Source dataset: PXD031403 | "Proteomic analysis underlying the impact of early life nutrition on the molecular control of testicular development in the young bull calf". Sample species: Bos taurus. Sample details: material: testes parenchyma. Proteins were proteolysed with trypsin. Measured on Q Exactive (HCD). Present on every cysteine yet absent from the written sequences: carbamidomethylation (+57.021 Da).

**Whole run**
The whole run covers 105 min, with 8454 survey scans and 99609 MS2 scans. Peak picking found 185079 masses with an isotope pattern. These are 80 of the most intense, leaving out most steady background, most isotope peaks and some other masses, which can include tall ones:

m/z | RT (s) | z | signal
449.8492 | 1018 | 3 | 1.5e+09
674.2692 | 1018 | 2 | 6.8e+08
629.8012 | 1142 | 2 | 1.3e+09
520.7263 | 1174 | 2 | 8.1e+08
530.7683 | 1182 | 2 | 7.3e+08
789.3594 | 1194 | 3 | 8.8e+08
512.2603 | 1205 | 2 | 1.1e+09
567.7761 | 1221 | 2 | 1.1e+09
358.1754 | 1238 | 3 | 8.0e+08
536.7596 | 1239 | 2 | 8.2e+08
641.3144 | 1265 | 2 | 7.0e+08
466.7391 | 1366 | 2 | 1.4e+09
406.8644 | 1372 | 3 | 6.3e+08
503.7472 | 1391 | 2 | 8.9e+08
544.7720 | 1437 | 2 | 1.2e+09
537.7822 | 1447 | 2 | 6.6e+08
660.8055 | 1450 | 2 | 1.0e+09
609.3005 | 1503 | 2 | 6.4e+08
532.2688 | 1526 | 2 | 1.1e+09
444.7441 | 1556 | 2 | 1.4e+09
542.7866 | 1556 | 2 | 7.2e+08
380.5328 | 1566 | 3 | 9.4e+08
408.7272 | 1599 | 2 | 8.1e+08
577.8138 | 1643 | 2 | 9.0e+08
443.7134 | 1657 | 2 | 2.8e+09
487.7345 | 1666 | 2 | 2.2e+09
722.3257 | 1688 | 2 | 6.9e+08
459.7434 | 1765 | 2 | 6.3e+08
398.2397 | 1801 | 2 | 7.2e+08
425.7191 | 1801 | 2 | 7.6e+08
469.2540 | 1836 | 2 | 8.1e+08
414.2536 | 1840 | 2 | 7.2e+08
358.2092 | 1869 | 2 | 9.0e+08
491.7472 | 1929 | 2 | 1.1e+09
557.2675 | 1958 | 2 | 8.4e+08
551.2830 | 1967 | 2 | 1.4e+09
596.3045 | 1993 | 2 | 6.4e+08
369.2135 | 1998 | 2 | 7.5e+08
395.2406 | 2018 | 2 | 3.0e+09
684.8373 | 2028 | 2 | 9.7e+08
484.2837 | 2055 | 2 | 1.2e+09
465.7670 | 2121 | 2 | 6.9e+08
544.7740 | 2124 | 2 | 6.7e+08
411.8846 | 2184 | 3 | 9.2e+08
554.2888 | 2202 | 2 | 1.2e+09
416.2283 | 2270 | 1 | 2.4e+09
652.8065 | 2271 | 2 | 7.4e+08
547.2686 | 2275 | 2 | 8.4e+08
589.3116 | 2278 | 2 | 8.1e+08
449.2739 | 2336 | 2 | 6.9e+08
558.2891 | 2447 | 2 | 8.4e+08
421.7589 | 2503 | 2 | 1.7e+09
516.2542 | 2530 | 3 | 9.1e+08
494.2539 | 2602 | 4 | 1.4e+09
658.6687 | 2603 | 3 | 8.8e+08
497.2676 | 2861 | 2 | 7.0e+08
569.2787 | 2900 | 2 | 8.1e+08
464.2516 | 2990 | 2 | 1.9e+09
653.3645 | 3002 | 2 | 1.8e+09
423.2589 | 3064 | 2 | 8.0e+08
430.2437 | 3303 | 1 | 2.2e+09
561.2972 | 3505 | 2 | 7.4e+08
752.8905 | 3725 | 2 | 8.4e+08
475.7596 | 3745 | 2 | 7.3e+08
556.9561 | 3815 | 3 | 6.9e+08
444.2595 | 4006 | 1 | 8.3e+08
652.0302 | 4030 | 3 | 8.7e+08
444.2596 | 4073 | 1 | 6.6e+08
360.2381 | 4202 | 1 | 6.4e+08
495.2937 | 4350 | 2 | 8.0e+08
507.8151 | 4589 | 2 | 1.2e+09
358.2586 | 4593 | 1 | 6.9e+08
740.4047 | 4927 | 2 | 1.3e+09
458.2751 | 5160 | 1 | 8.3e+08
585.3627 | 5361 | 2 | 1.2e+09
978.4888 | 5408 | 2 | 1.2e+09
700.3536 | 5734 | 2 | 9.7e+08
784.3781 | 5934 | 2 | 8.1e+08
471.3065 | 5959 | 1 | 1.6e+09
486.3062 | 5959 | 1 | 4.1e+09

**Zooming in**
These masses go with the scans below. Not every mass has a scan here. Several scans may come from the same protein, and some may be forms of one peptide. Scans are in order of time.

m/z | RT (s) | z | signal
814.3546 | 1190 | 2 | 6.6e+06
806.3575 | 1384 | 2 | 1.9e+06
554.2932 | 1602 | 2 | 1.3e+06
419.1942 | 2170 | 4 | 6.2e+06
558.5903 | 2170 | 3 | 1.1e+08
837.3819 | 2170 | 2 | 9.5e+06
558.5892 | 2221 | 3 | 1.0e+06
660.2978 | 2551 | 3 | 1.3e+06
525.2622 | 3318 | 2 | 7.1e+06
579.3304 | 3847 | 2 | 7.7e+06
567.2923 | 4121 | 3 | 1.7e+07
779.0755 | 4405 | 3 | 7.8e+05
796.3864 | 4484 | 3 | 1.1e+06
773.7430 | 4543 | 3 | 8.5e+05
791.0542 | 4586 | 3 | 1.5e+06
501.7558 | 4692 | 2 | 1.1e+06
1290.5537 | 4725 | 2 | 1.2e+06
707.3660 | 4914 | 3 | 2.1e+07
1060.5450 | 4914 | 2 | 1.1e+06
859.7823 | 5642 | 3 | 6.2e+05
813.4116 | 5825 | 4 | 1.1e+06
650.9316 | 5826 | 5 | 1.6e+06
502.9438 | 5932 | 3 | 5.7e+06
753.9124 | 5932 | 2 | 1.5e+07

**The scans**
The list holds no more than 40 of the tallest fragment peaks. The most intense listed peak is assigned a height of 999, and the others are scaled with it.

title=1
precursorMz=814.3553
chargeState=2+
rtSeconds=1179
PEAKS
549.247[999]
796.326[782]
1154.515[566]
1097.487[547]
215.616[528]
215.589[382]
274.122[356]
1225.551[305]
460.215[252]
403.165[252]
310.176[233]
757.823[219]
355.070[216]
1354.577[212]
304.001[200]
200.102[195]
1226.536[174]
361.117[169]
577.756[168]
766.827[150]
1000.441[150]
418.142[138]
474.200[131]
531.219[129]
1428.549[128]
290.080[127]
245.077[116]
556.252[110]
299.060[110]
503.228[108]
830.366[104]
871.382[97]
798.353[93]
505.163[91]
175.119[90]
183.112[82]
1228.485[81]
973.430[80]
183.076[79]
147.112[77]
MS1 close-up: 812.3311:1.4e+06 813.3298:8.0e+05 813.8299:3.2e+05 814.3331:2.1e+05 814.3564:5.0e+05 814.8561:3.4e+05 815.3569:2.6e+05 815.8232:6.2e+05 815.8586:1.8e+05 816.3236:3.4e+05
Possible sequences:
1. ICEAGPP(+15.99)GP(+15.99)P(+15.99)GSP(+15.99)GDR (likely)
Protein: Collagen type IV alpha 5 chain (COL4A5, A0A3Q1M0M2), if the peptide is right
Assigned peaks: 175.119 y1 | 460.215 y4 | 830.366 y8 | 1000.441 y10 | 1097.487 y11 | 549.247 y11(2+) | 1154.515 y12 | 577.756 y12(2+) | 1225.551 y13 | 1354.577 y14 | 757.823 y15(2+) | 274.122 b2 | 403.165 b3 | 474.200 b4 | 531.219 b5 | 798.353 b8 | 503.228 a5 | 290.080 internal CE | 361.117 internal CEA | 418.142 internal CEAG

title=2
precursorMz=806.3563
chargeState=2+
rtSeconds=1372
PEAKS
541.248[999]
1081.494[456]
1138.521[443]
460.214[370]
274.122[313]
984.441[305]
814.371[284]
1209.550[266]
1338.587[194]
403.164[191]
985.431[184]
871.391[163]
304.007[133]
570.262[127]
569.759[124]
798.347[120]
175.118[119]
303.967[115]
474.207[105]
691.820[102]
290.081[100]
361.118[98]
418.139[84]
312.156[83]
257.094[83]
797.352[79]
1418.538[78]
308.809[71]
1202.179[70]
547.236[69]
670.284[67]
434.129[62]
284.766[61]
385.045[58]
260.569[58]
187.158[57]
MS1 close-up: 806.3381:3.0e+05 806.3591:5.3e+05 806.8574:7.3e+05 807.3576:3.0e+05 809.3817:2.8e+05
Possible sequences:
1. ICEAGPP(+15.99)GPP(+15.99)GSP(+15.99)GDR (likely)
Protein: Collagen type IV alpha 5 chain (COL4A5, A0A3Q1M0M2), if the peptide is right
Assigned peaks: 175.118 y1 | 460.214 y4 | 814.371 y8 | 871.391 y9 | 984.441 y10 | 1081.494 y11 | 541.248 y11(2+) | 1138.521 y12 | 569.759 y12(2+) | 1209.550 y13 | 1338.587 y14 | 274.122 b2 | 403.164 b3 | 474.207 b4 | 798.347 b8 | 797.352 parent-H2O(2+) | 290.081 internal CE | 361.118 internal CEA | 418.139 internal CEAG | 570.262 y12(2+) iso1

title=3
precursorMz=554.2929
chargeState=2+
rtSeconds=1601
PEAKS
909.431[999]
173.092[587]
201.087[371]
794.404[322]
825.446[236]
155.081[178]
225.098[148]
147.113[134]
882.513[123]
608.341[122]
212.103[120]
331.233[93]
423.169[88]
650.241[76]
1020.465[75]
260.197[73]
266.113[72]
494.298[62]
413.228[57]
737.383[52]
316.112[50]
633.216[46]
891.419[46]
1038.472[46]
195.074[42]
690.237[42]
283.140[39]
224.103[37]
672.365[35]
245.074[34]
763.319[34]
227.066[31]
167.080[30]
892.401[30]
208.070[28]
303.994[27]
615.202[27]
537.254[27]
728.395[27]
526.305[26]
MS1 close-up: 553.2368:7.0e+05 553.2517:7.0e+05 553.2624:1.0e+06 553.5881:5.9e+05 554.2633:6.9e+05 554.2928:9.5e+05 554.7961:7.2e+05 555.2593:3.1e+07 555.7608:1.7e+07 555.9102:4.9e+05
Possible sequences:
1. NPAPGPEGQLK (confident)
Protein: Nucleobindin-1 (NUCB1, Q0P569)
Assigned peaks: 147.113 y1 | 260.197 y2 | 728.395 y7 | 825.446 y8 | 413.228 y8(2+) | 212.103 b2 | 283.140 b3 | 195.074 b2-NH3 | 266.113 b3-NH3

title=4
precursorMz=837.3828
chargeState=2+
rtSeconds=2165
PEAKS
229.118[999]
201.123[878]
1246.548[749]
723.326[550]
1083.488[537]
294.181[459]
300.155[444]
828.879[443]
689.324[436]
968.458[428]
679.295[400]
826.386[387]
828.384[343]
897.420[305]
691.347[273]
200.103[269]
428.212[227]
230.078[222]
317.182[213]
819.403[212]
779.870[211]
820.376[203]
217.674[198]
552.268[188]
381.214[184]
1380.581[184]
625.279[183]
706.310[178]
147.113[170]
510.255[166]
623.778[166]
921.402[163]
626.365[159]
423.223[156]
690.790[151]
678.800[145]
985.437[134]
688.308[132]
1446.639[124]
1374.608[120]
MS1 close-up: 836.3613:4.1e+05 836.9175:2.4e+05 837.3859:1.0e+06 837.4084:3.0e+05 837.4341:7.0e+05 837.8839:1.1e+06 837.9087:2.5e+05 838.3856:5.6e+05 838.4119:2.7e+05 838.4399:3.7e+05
Possible sequences:
1. DLAQYDAAHHEEFK (confident)
Protein: Nucleobindin-1 (NUCB1, Q0P569)
Assigned peaks: 147.113 y1 | 294.181 y2 | 423.223 y3 | 552.268 y4 | 689.324 y5 | 826.386 y6 | 897.420 y7 | 968.458 y8 | 1083.488 y9 | 1246.548 y10 | 623.778 y10(2+) | 1374.608 y11 | 723.326 y12(2+) | 779.870 y13(2+) | 229.118 b2 | 300.155 b3 | 428.212 b4 | 706.310 b6 | 985.437 b9 | 1380.581 b12 | 690.790 b12(2+) | 678.800 y11-H2O(2+) | 679.295 y11-NH3(2+) | 201.123 a2 | 200.103 internal AQ

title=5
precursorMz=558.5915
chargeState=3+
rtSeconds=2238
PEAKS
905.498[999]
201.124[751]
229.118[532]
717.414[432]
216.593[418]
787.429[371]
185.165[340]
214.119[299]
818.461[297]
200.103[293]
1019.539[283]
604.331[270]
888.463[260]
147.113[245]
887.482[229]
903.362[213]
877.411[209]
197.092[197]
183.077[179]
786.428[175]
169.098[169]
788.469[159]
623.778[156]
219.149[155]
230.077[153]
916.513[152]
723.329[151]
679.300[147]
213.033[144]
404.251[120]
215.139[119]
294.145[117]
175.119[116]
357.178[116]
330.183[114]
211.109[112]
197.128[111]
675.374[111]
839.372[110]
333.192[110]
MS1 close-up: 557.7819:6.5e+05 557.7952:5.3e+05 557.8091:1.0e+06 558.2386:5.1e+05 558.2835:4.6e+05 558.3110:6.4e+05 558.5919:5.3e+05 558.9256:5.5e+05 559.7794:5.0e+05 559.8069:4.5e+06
The same neutral mass as scan 4, in a different charge state. Recurring here: scan 4's b2, y1, y10(2+) and y12(2+).
Possible sequences:
1. DLAQYDAAHHEEFK (possible)
Protein: Nucleobindin-1 (NUCB1, Q0P569), if the peptide is right
Assigned peaks: 147.113 y1 | 623.778 y10(2+) | 723.329 y12(2+) | 229.118 b2 | 679.300 y11-NH3(2+) | 211.109 b2-H2O | 201.124 a2

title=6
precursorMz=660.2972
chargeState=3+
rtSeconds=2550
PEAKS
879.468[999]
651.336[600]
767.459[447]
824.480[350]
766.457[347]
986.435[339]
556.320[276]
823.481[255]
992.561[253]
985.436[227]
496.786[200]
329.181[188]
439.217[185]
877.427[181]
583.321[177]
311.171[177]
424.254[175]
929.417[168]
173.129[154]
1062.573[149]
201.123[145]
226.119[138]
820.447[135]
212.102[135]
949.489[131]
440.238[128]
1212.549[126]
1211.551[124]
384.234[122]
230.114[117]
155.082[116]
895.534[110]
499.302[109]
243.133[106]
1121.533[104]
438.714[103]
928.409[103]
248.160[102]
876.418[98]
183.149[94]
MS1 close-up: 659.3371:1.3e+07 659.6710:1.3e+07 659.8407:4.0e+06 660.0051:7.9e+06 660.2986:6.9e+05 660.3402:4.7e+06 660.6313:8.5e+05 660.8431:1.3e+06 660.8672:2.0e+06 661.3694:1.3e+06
Possible sequences:
1. EENPATESPDTGLYYHR (possible)
Protein: Nucleobindin-1 (NUCB1, Q0P569), if the peptide is right
Assigned peaks: 1121.533 y9
Further peaks fit a co-eluting peptide: SGDRGETGPAGPAGPIGPVGAR (3+), giving 499.302 y5 | 556.320 y6 | 766.457 y8 | 823.481 y9 | 928.409 b10 | 985.436 b11

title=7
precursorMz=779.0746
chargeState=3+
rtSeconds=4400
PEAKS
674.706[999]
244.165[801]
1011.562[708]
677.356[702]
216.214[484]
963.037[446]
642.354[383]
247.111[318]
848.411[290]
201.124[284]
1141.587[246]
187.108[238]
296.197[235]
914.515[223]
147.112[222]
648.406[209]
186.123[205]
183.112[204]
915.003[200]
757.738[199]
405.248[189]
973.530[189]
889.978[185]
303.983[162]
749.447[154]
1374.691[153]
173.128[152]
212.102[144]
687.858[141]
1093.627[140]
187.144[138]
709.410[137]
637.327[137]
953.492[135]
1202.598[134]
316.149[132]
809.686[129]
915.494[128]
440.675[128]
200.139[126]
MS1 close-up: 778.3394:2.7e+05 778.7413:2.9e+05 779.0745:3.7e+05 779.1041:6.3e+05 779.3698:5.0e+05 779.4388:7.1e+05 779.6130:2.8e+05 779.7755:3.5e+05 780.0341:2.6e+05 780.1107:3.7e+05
Possible sequences:
1. AKM(+15.99)DAQQEPNIQLDHLNLLK (probable)
Protein: Nucleobindin-1 (NUCB1, Q0P569)
Assigned peaks: 147.112 y1 | 187.144 y3(2+) | 244.165 y4(2+) | 1093.627 y9 | 709.410 y12(2+) | 200.139 b2 | 183.112 b2-NH3 | 757.738 parent-CH4SO(3+)

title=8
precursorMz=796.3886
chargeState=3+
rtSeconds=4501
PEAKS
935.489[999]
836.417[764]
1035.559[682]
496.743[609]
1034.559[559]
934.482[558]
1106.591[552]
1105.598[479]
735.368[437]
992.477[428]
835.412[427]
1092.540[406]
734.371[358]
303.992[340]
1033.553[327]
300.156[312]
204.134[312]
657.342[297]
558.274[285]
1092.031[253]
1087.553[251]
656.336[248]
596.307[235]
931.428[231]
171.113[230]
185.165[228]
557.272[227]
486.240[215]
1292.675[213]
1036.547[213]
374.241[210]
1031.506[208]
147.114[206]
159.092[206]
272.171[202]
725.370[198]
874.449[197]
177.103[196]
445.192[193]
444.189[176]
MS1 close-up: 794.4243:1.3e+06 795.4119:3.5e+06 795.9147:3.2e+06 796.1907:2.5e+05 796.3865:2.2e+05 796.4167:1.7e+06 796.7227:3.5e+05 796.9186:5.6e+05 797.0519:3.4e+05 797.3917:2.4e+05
Possible sequences:
1. GFP(+15.99)GLEGHP(+15.99)GLPGFP(+15.99)GPEGPP(+15.99)GPR (unlikely)
2. GFP(+15.99)GLEGHPGLP(+15.99)GFP(+15.99)GPEGPP(+15.99)GPR (unlikely)
3. GFPGLEGHP(+15.99)GLP(+15.99)GFP(+15.99)GPEGPP(+15.99)GPR (unlikely)
Localization is not certain.
Protein: Collagen type IV alpha 5 chain (COL4A5, A0A3Q1M0M2), if the peptide is right
Assigned peaks (first sequence): 272.171 y2 | 596.307 y6 | 992.477 y10 | 496.743 y10(2+) | 1092.031 y22(2+) | 177.103 a2 | 1092.540 y22(2+) iso1

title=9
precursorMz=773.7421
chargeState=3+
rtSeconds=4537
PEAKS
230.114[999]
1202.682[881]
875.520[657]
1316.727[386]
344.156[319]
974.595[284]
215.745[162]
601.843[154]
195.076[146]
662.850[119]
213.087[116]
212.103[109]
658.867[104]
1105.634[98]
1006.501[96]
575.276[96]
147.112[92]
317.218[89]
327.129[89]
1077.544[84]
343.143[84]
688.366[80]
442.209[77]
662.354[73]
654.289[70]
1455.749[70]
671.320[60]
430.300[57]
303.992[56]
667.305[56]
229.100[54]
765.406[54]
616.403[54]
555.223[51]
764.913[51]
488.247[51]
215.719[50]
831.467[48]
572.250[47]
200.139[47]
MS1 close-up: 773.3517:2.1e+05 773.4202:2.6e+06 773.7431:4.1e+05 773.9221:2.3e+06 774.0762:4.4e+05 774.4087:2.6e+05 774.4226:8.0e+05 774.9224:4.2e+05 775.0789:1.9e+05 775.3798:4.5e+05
Possible sequences:
1. AKMDAQQEPNIQLDHLNLLK (possible)
Protein: Nucleobindin-1 (NUCB1, Q0P569), if the peptide is right
Assigned peaks: 147.112 y1 | 200.139 b2 | 764.913 y13-H2O(2+) | 765.406 y13-NH3(2+)
Further peaks fit a co-eluting peptide: TQNPMVTGTSVLGLK (2+), giving 230.114 b2 | 317.218 y3 | 344.156 b3 | 430.300 y4 | 572.250 b5 | 616.403 y6 | 671.320 b6 | 875.520 y9 | 1105.634 y11 | 1202.682 y12 | 1316.727 y13

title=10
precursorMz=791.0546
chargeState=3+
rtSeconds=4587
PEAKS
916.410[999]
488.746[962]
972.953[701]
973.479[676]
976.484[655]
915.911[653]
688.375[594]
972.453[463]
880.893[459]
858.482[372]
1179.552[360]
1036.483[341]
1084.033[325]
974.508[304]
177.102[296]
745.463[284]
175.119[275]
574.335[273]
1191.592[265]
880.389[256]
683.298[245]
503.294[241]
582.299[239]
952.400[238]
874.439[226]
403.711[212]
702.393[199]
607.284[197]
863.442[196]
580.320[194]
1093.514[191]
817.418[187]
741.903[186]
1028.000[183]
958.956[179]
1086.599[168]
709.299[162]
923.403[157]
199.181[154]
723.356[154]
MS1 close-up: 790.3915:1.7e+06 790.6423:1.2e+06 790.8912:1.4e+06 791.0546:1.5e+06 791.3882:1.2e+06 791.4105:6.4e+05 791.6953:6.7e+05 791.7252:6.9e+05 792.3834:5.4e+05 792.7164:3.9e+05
Possible sequences:
1. GFP(+15.99)GLEGHPGLP(+15.99)GFP(+15.99)GPEGPPGPR (unlikely)
2. GFP(+15.99)GLEGHP(+15.99)GLPGFP(+15.99)GPEGPPGPR (unlikely)
3. GFPGLEGHP(+15.99)GLP(+15.99)GFP(+15.99)GPEGPPGPR (unlikely)
Localization is not certain.
Protein: Collagen type IV alpha 5 chain (COL4A5, A0A3Q1M0M2), if the peptide is right
Assigned peaks (first sequence): 175.119 y1 | 580.320 y6 | 403.711 y8(2+) | 863.442 y9 | 976.484 y10 | 488.746 y10(2+) | 1084.033 y22(2+) | 723.356 y15-H2O(2+) | 177.102 a2 | 607.284 internal P(+15.99)GLEGH

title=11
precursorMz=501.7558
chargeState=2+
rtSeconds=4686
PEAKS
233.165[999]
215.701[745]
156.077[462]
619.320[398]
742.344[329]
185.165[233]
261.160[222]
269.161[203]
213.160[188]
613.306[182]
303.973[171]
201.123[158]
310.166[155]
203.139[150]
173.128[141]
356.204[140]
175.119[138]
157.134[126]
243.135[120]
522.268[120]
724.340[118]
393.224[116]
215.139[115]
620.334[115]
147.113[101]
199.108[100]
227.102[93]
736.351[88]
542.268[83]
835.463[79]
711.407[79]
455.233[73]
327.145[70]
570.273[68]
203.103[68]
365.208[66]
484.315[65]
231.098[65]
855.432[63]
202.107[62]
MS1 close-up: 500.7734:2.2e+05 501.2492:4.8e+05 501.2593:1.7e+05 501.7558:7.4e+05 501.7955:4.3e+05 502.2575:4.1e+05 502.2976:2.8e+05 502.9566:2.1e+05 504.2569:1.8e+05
Possible sequences:
1. FLEASWLH (confident)
Protein: Leucine rich alpha-2-glycoprotein 1 (LRG1, A0AAA9TBW3)
Assigned peaks: 156.077 y1 | 269.161 y2 | 455.233 y3 | 542.268 y4 | 613.306 y5 | 742.344 y6 | 855.432 y7 | 261.160 b2 | 724.340 y6-H2O | 233.165 a2

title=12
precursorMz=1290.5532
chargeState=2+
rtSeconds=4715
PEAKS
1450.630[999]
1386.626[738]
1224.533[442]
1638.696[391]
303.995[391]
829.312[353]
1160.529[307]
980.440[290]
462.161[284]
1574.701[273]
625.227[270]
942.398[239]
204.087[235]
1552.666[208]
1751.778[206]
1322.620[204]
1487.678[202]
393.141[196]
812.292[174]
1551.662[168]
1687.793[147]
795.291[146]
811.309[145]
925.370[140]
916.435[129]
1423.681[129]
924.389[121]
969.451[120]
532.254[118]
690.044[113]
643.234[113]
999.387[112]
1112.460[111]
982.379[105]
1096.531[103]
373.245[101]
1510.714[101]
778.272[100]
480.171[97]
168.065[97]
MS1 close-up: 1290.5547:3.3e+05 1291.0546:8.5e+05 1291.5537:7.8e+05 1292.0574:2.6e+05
Possible sequences:
1. NDYSYWLSTPEPM(+15.99)PM(+15.99)SM(+15.99)EP(+15.99)LK (unlikely)
2. NDYSYWLSTPEP(+15.99)MPM(+15.99)SM(+15.99)EP(+15.99)LK (unlikely)
3. NDYSYWLSTPEPM(+15.99)P(+15.99)MSM(+15.99)EP(+15.99)LK (unlikely)
4. NDYSYWLSTPEPM(+15.99)P(+15.99)M(+15.99)SMEP(+15.99)LK (unlikely)
Localization is not certain.
Protein: Collagen type IV alpha 5 chain (COL4A5, A0A3Q1M0M2), if the peptide is right
Assigned peaks (first sequence): 373.245 y3 | 980.440 y8 | 1224.533 y10 | 1450.630 y12 | 1551.662 y13 | 1638.696 y14 | 1751.778 y15 | 969.451 y16(2+) | 393.141 b3 | 480.171 b4 | 643.234 b5 | 829.312 b6 | 942.398 b7 | 1160.529 y10-CH4SO | 1386.626 y12-CH4SO | 1487.678 y13-CH4SO | 1574.701 y14-CH4SO | 1687.793 y15-CH4SO | 462.161 b4-H2O | 625.227 b5-H2O | 811.309 b6-H2O | 812.292 b6-NH3 | 924.389 b7-H2O | 925.370 b7-NH3 | 1112.460 b9-H2O | 1552.666 y13 iso1

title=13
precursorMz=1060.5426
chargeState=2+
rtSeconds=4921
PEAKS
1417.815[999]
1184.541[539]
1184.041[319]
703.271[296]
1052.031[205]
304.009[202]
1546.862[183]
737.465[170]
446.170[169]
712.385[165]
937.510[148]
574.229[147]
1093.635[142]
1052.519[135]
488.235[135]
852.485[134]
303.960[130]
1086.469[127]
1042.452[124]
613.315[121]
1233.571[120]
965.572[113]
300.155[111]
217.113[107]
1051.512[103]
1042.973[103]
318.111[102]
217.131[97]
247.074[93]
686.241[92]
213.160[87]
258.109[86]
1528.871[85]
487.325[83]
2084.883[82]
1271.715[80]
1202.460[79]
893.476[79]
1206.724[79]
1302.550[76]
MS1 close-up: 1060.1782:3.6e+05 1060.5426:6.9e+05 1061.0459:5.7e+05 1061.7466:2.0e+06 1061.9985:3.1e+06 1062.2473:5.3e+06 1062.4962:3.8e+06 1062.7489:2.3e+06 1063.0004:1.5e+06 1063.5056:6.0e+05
Possible sequences:
1. MDAQQEPNIQLDHLNLLK (confident)
Protein: Nucleobindin-1 (NUCB1, Q0P569)
Assigned peaks: 487.325 y4 | 737.465 y6 | 852.485 y7 | 965.572 y8 | 1093.635 y9 | 1206.724 y10 | 1417.815 y12 | 1546.862 y13 | 937.510 y16(2+) | 247.074 b2 | 318.111 b3 | 446.170 b4 | 574.229 b5 | 703.271 b6 | 893.476 y15-NH3(2+) | 686.241 b6-NH3 | 1052.031 parent-NH3(2+) | 258.109 internal QE

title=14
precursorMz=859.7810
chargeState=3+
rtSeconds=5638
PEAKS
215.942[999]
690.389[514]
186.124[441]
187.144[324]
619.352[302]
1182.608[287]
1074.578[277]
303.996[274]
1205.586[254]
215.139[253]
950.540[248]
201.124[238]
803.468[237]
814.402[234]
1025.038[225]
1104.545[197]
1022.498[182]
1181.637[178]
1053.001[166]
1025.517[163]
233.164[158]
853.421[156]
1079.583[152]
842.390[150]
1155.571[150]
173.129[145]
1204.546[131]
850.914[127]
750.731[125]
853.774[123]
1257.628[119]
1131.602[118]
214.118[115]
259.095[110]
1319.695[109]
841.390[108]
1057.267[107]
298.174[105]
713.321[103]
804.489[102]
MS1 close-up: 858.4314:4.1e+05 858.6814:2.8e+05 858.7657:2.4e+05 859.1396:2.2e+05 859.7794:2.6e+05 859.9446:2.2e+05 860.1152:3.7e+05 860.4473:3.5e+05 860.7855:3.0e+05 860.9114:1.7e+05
Possible sequences:
1. NVDTNQDRLVTLEEFLASTQRK (probable)
Protein: Nucleobindin-1 (NUCB1, Q0P569)
Assigned peaks: 619.352 y5 | 690.389 y6 | 803.468 y7 | 950.540 y8 | 1079.583 y9 | 1074.578 y18(2+) | 1182.608 y20(2+) | 214.118 b2 | 1155.571 b10 | 814.402 b14(2+) | 186.124 a2 | 853.774 parent-H2O(3+)

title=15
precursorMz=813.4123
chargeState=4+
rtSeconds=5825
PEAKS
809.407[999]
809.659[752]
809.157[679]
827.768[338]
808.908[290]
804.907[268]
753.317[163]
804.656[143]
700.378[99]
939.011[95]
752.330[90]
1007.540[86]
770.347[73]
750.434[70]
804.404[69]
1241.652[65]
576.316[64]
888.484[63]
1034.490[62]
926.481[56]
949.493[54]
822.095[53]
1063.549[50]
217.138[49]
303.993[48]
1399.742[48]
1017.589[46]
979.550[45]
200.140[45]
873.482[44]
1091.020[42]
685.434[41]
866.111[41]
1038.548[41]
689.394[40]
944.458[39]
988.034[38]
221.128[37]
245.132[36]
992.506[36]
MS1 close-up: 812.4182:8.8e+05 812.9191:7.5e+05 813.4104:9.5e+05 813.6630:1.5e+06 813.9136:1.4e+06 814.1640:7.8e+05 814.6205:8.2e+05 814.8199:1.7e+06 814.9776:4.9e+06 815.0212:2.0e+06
Possible sequences:
1. QFEHLDPQNQHTFEARDLELLIQTATR (probable)
Protein: Nucleobindin-1 (NUCB1, Q0P569)
Assigned peaks: 576.316 y5 | 689.394 y6 | 750.434 y13(2+) | 888.484 y15(2+) | 939.011 y16(2+) | 1007.540 y17(2+) | 827.768 y21(3+) | 866.111 y22(3+) | 949.493 y24(3+) | 770.347 b6 | 752.330 b6-H2O | 753.317 b6-NH3 | 808.908 parent-H2O(4+) | 809.157 parent-NH3(4+) | 809.407 parent-NH3(4+) iso1 | 809.659 parent-NH3(4+) iso2

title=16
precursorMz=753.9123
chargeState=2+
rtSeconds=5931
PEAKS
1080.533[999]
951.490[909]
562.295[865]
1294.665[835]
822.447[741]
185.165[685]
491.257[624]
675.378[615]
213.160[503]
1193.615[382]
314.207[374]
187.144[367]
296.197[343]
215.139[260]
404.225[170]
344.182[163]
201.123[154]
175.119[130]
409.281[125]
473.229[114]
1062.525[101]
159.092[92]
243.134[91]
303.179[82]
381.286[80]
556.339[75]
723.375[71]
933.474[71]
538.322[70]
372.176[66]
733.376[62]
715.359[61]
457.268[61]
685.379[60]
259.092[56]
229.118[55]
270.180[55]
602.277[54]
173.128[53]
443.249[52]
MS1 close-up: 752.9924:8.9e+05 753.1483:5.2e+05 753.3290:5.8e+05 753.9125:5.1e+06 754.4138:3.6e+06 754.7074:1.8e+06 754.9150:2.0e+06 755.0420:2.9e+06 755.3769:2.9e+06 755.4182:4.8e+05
Possible sequences:
1. LVTLEEFLASTQR (confident)
Protein: Nucleobindin-1 (NUCB1, Q0P569)
Assigned peaks: 175.119 y1 | 303.179 y2 | 404.225 y3 | 491.257 y4 | 562.295 y5 | 675.378 y6 | 822.447 y7 | 951.490 y8 | 1080.533 y9 | 1193.615 y10 | 1294.665 y11 | 213.160 b2 | 314.207 b3 | 556.339 b5 | 685.379 b6 | 933.474 y8-H2O | 1062.525 y9-H2O | 296.197 b3-H2O | 409.281 b4-H2O | 538.322 b5-H2O | 185.165 a2 | 173.128 internal VT-CO | 187.144 internal TL-CO | 201.123 internal VT | 215.139 internal TL | 243.134 internal LE | 259.092 internal EE | 344.182 internal TLE | 372.176 internal LEE | 443.249 internal VTLE

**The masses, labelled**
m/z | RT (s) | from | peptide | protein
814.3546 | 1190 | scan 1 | ICEAGPP(+15.99)GP(+15.99)P(+15.99)GSP(+15.99)GDR (uncertain) | COL4A5, if the peptide is right
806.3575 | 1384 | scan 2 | ICEAGPP(+15.99)GPP(+15.99)GSP(+15.99)GDR (uncertain) | COL4A5, if the peptide is right
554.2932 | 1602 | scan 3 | NPAPGPEGQLK | NUCB1
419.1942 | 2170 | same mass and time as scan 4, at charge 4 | DLAQYDAAHHEEFK | NUCB1
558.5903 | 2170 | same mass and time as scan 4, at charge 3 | DLAQYDAAHHEEFK | NUCB1
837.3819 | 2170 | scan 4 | DLAQYDAAHHEEFK | NUCB1
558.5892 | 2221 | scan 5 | DLAQYDAAHHEEFK (uncertain) | NUCB1, if the peptide is right
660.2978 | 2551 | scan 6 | EENPATESPDTGLYYHR (uncertain) | NUCB1, if the peptide is right
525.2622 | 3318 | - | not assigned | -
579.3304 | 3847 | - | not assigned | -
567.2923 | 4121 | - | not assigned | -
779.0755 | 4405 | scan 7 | AKM(+15.99)DAQQEPNIQLDHLNLLK | NUCB1
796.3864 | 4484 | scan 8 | GFP(+15.99)GLEGHP(+15.99)GLPGFP(+15.99)GPEGPP(+15.99)GPR (only a guess) | COL4A5, if the peptide is right
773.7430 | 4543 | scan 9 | AKMDAQQEPNIQLDHLNLLK (uncertain) | NUCB1, if the peptide is right
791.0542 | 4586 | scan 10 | GFP(+15.99)GLEGHPGLP(+15.99)GFP(+15.99)GPEGPPGPR (only a guess) | COL4A5, if the peptide is right
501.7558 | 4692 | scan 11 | FLEASWLH | LRG1
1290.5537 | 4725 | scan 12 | NDYSYWLSTPEPM(+15.99)PM(+15.99)SM(+15.99)EP(+15.99)LK (only a guess) | COL4A5, if the peptide is right
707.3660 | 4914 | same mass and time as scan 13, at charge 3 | MDAQQEPNIQLDHLNLLK | NUCB1
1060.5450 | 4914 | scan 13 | MDAQQEPNIQLDHLNLLK | NUCB1
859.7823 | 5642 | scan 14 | NVDTNQDRLVTLEEFLASTQRK | NUCB1
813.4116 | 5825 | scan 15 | QFEHLDPQNQHTFEARDLELLIQTATR | NUCB1
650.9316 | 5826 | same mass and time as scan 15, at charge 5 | QFEHLDPQNQHTFEARDLELLIQTATR | NUCB1
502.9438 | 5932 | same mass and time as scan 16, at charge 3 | LVTLEEFLASTQR | NUCB1
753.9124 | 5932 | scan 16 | LVTLEEFLASTQR | NUCB1

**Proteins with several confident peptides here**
- Scans 3, 4, 7, 13, 14, 15 and 16: 7 peptides of Nucleobindin-1 (NUCB1, Q0P569). These scans cover residues 114-174, 300-321 and 422-432 of its 474 residues. Scans 5, 6 and 9 may belong here too.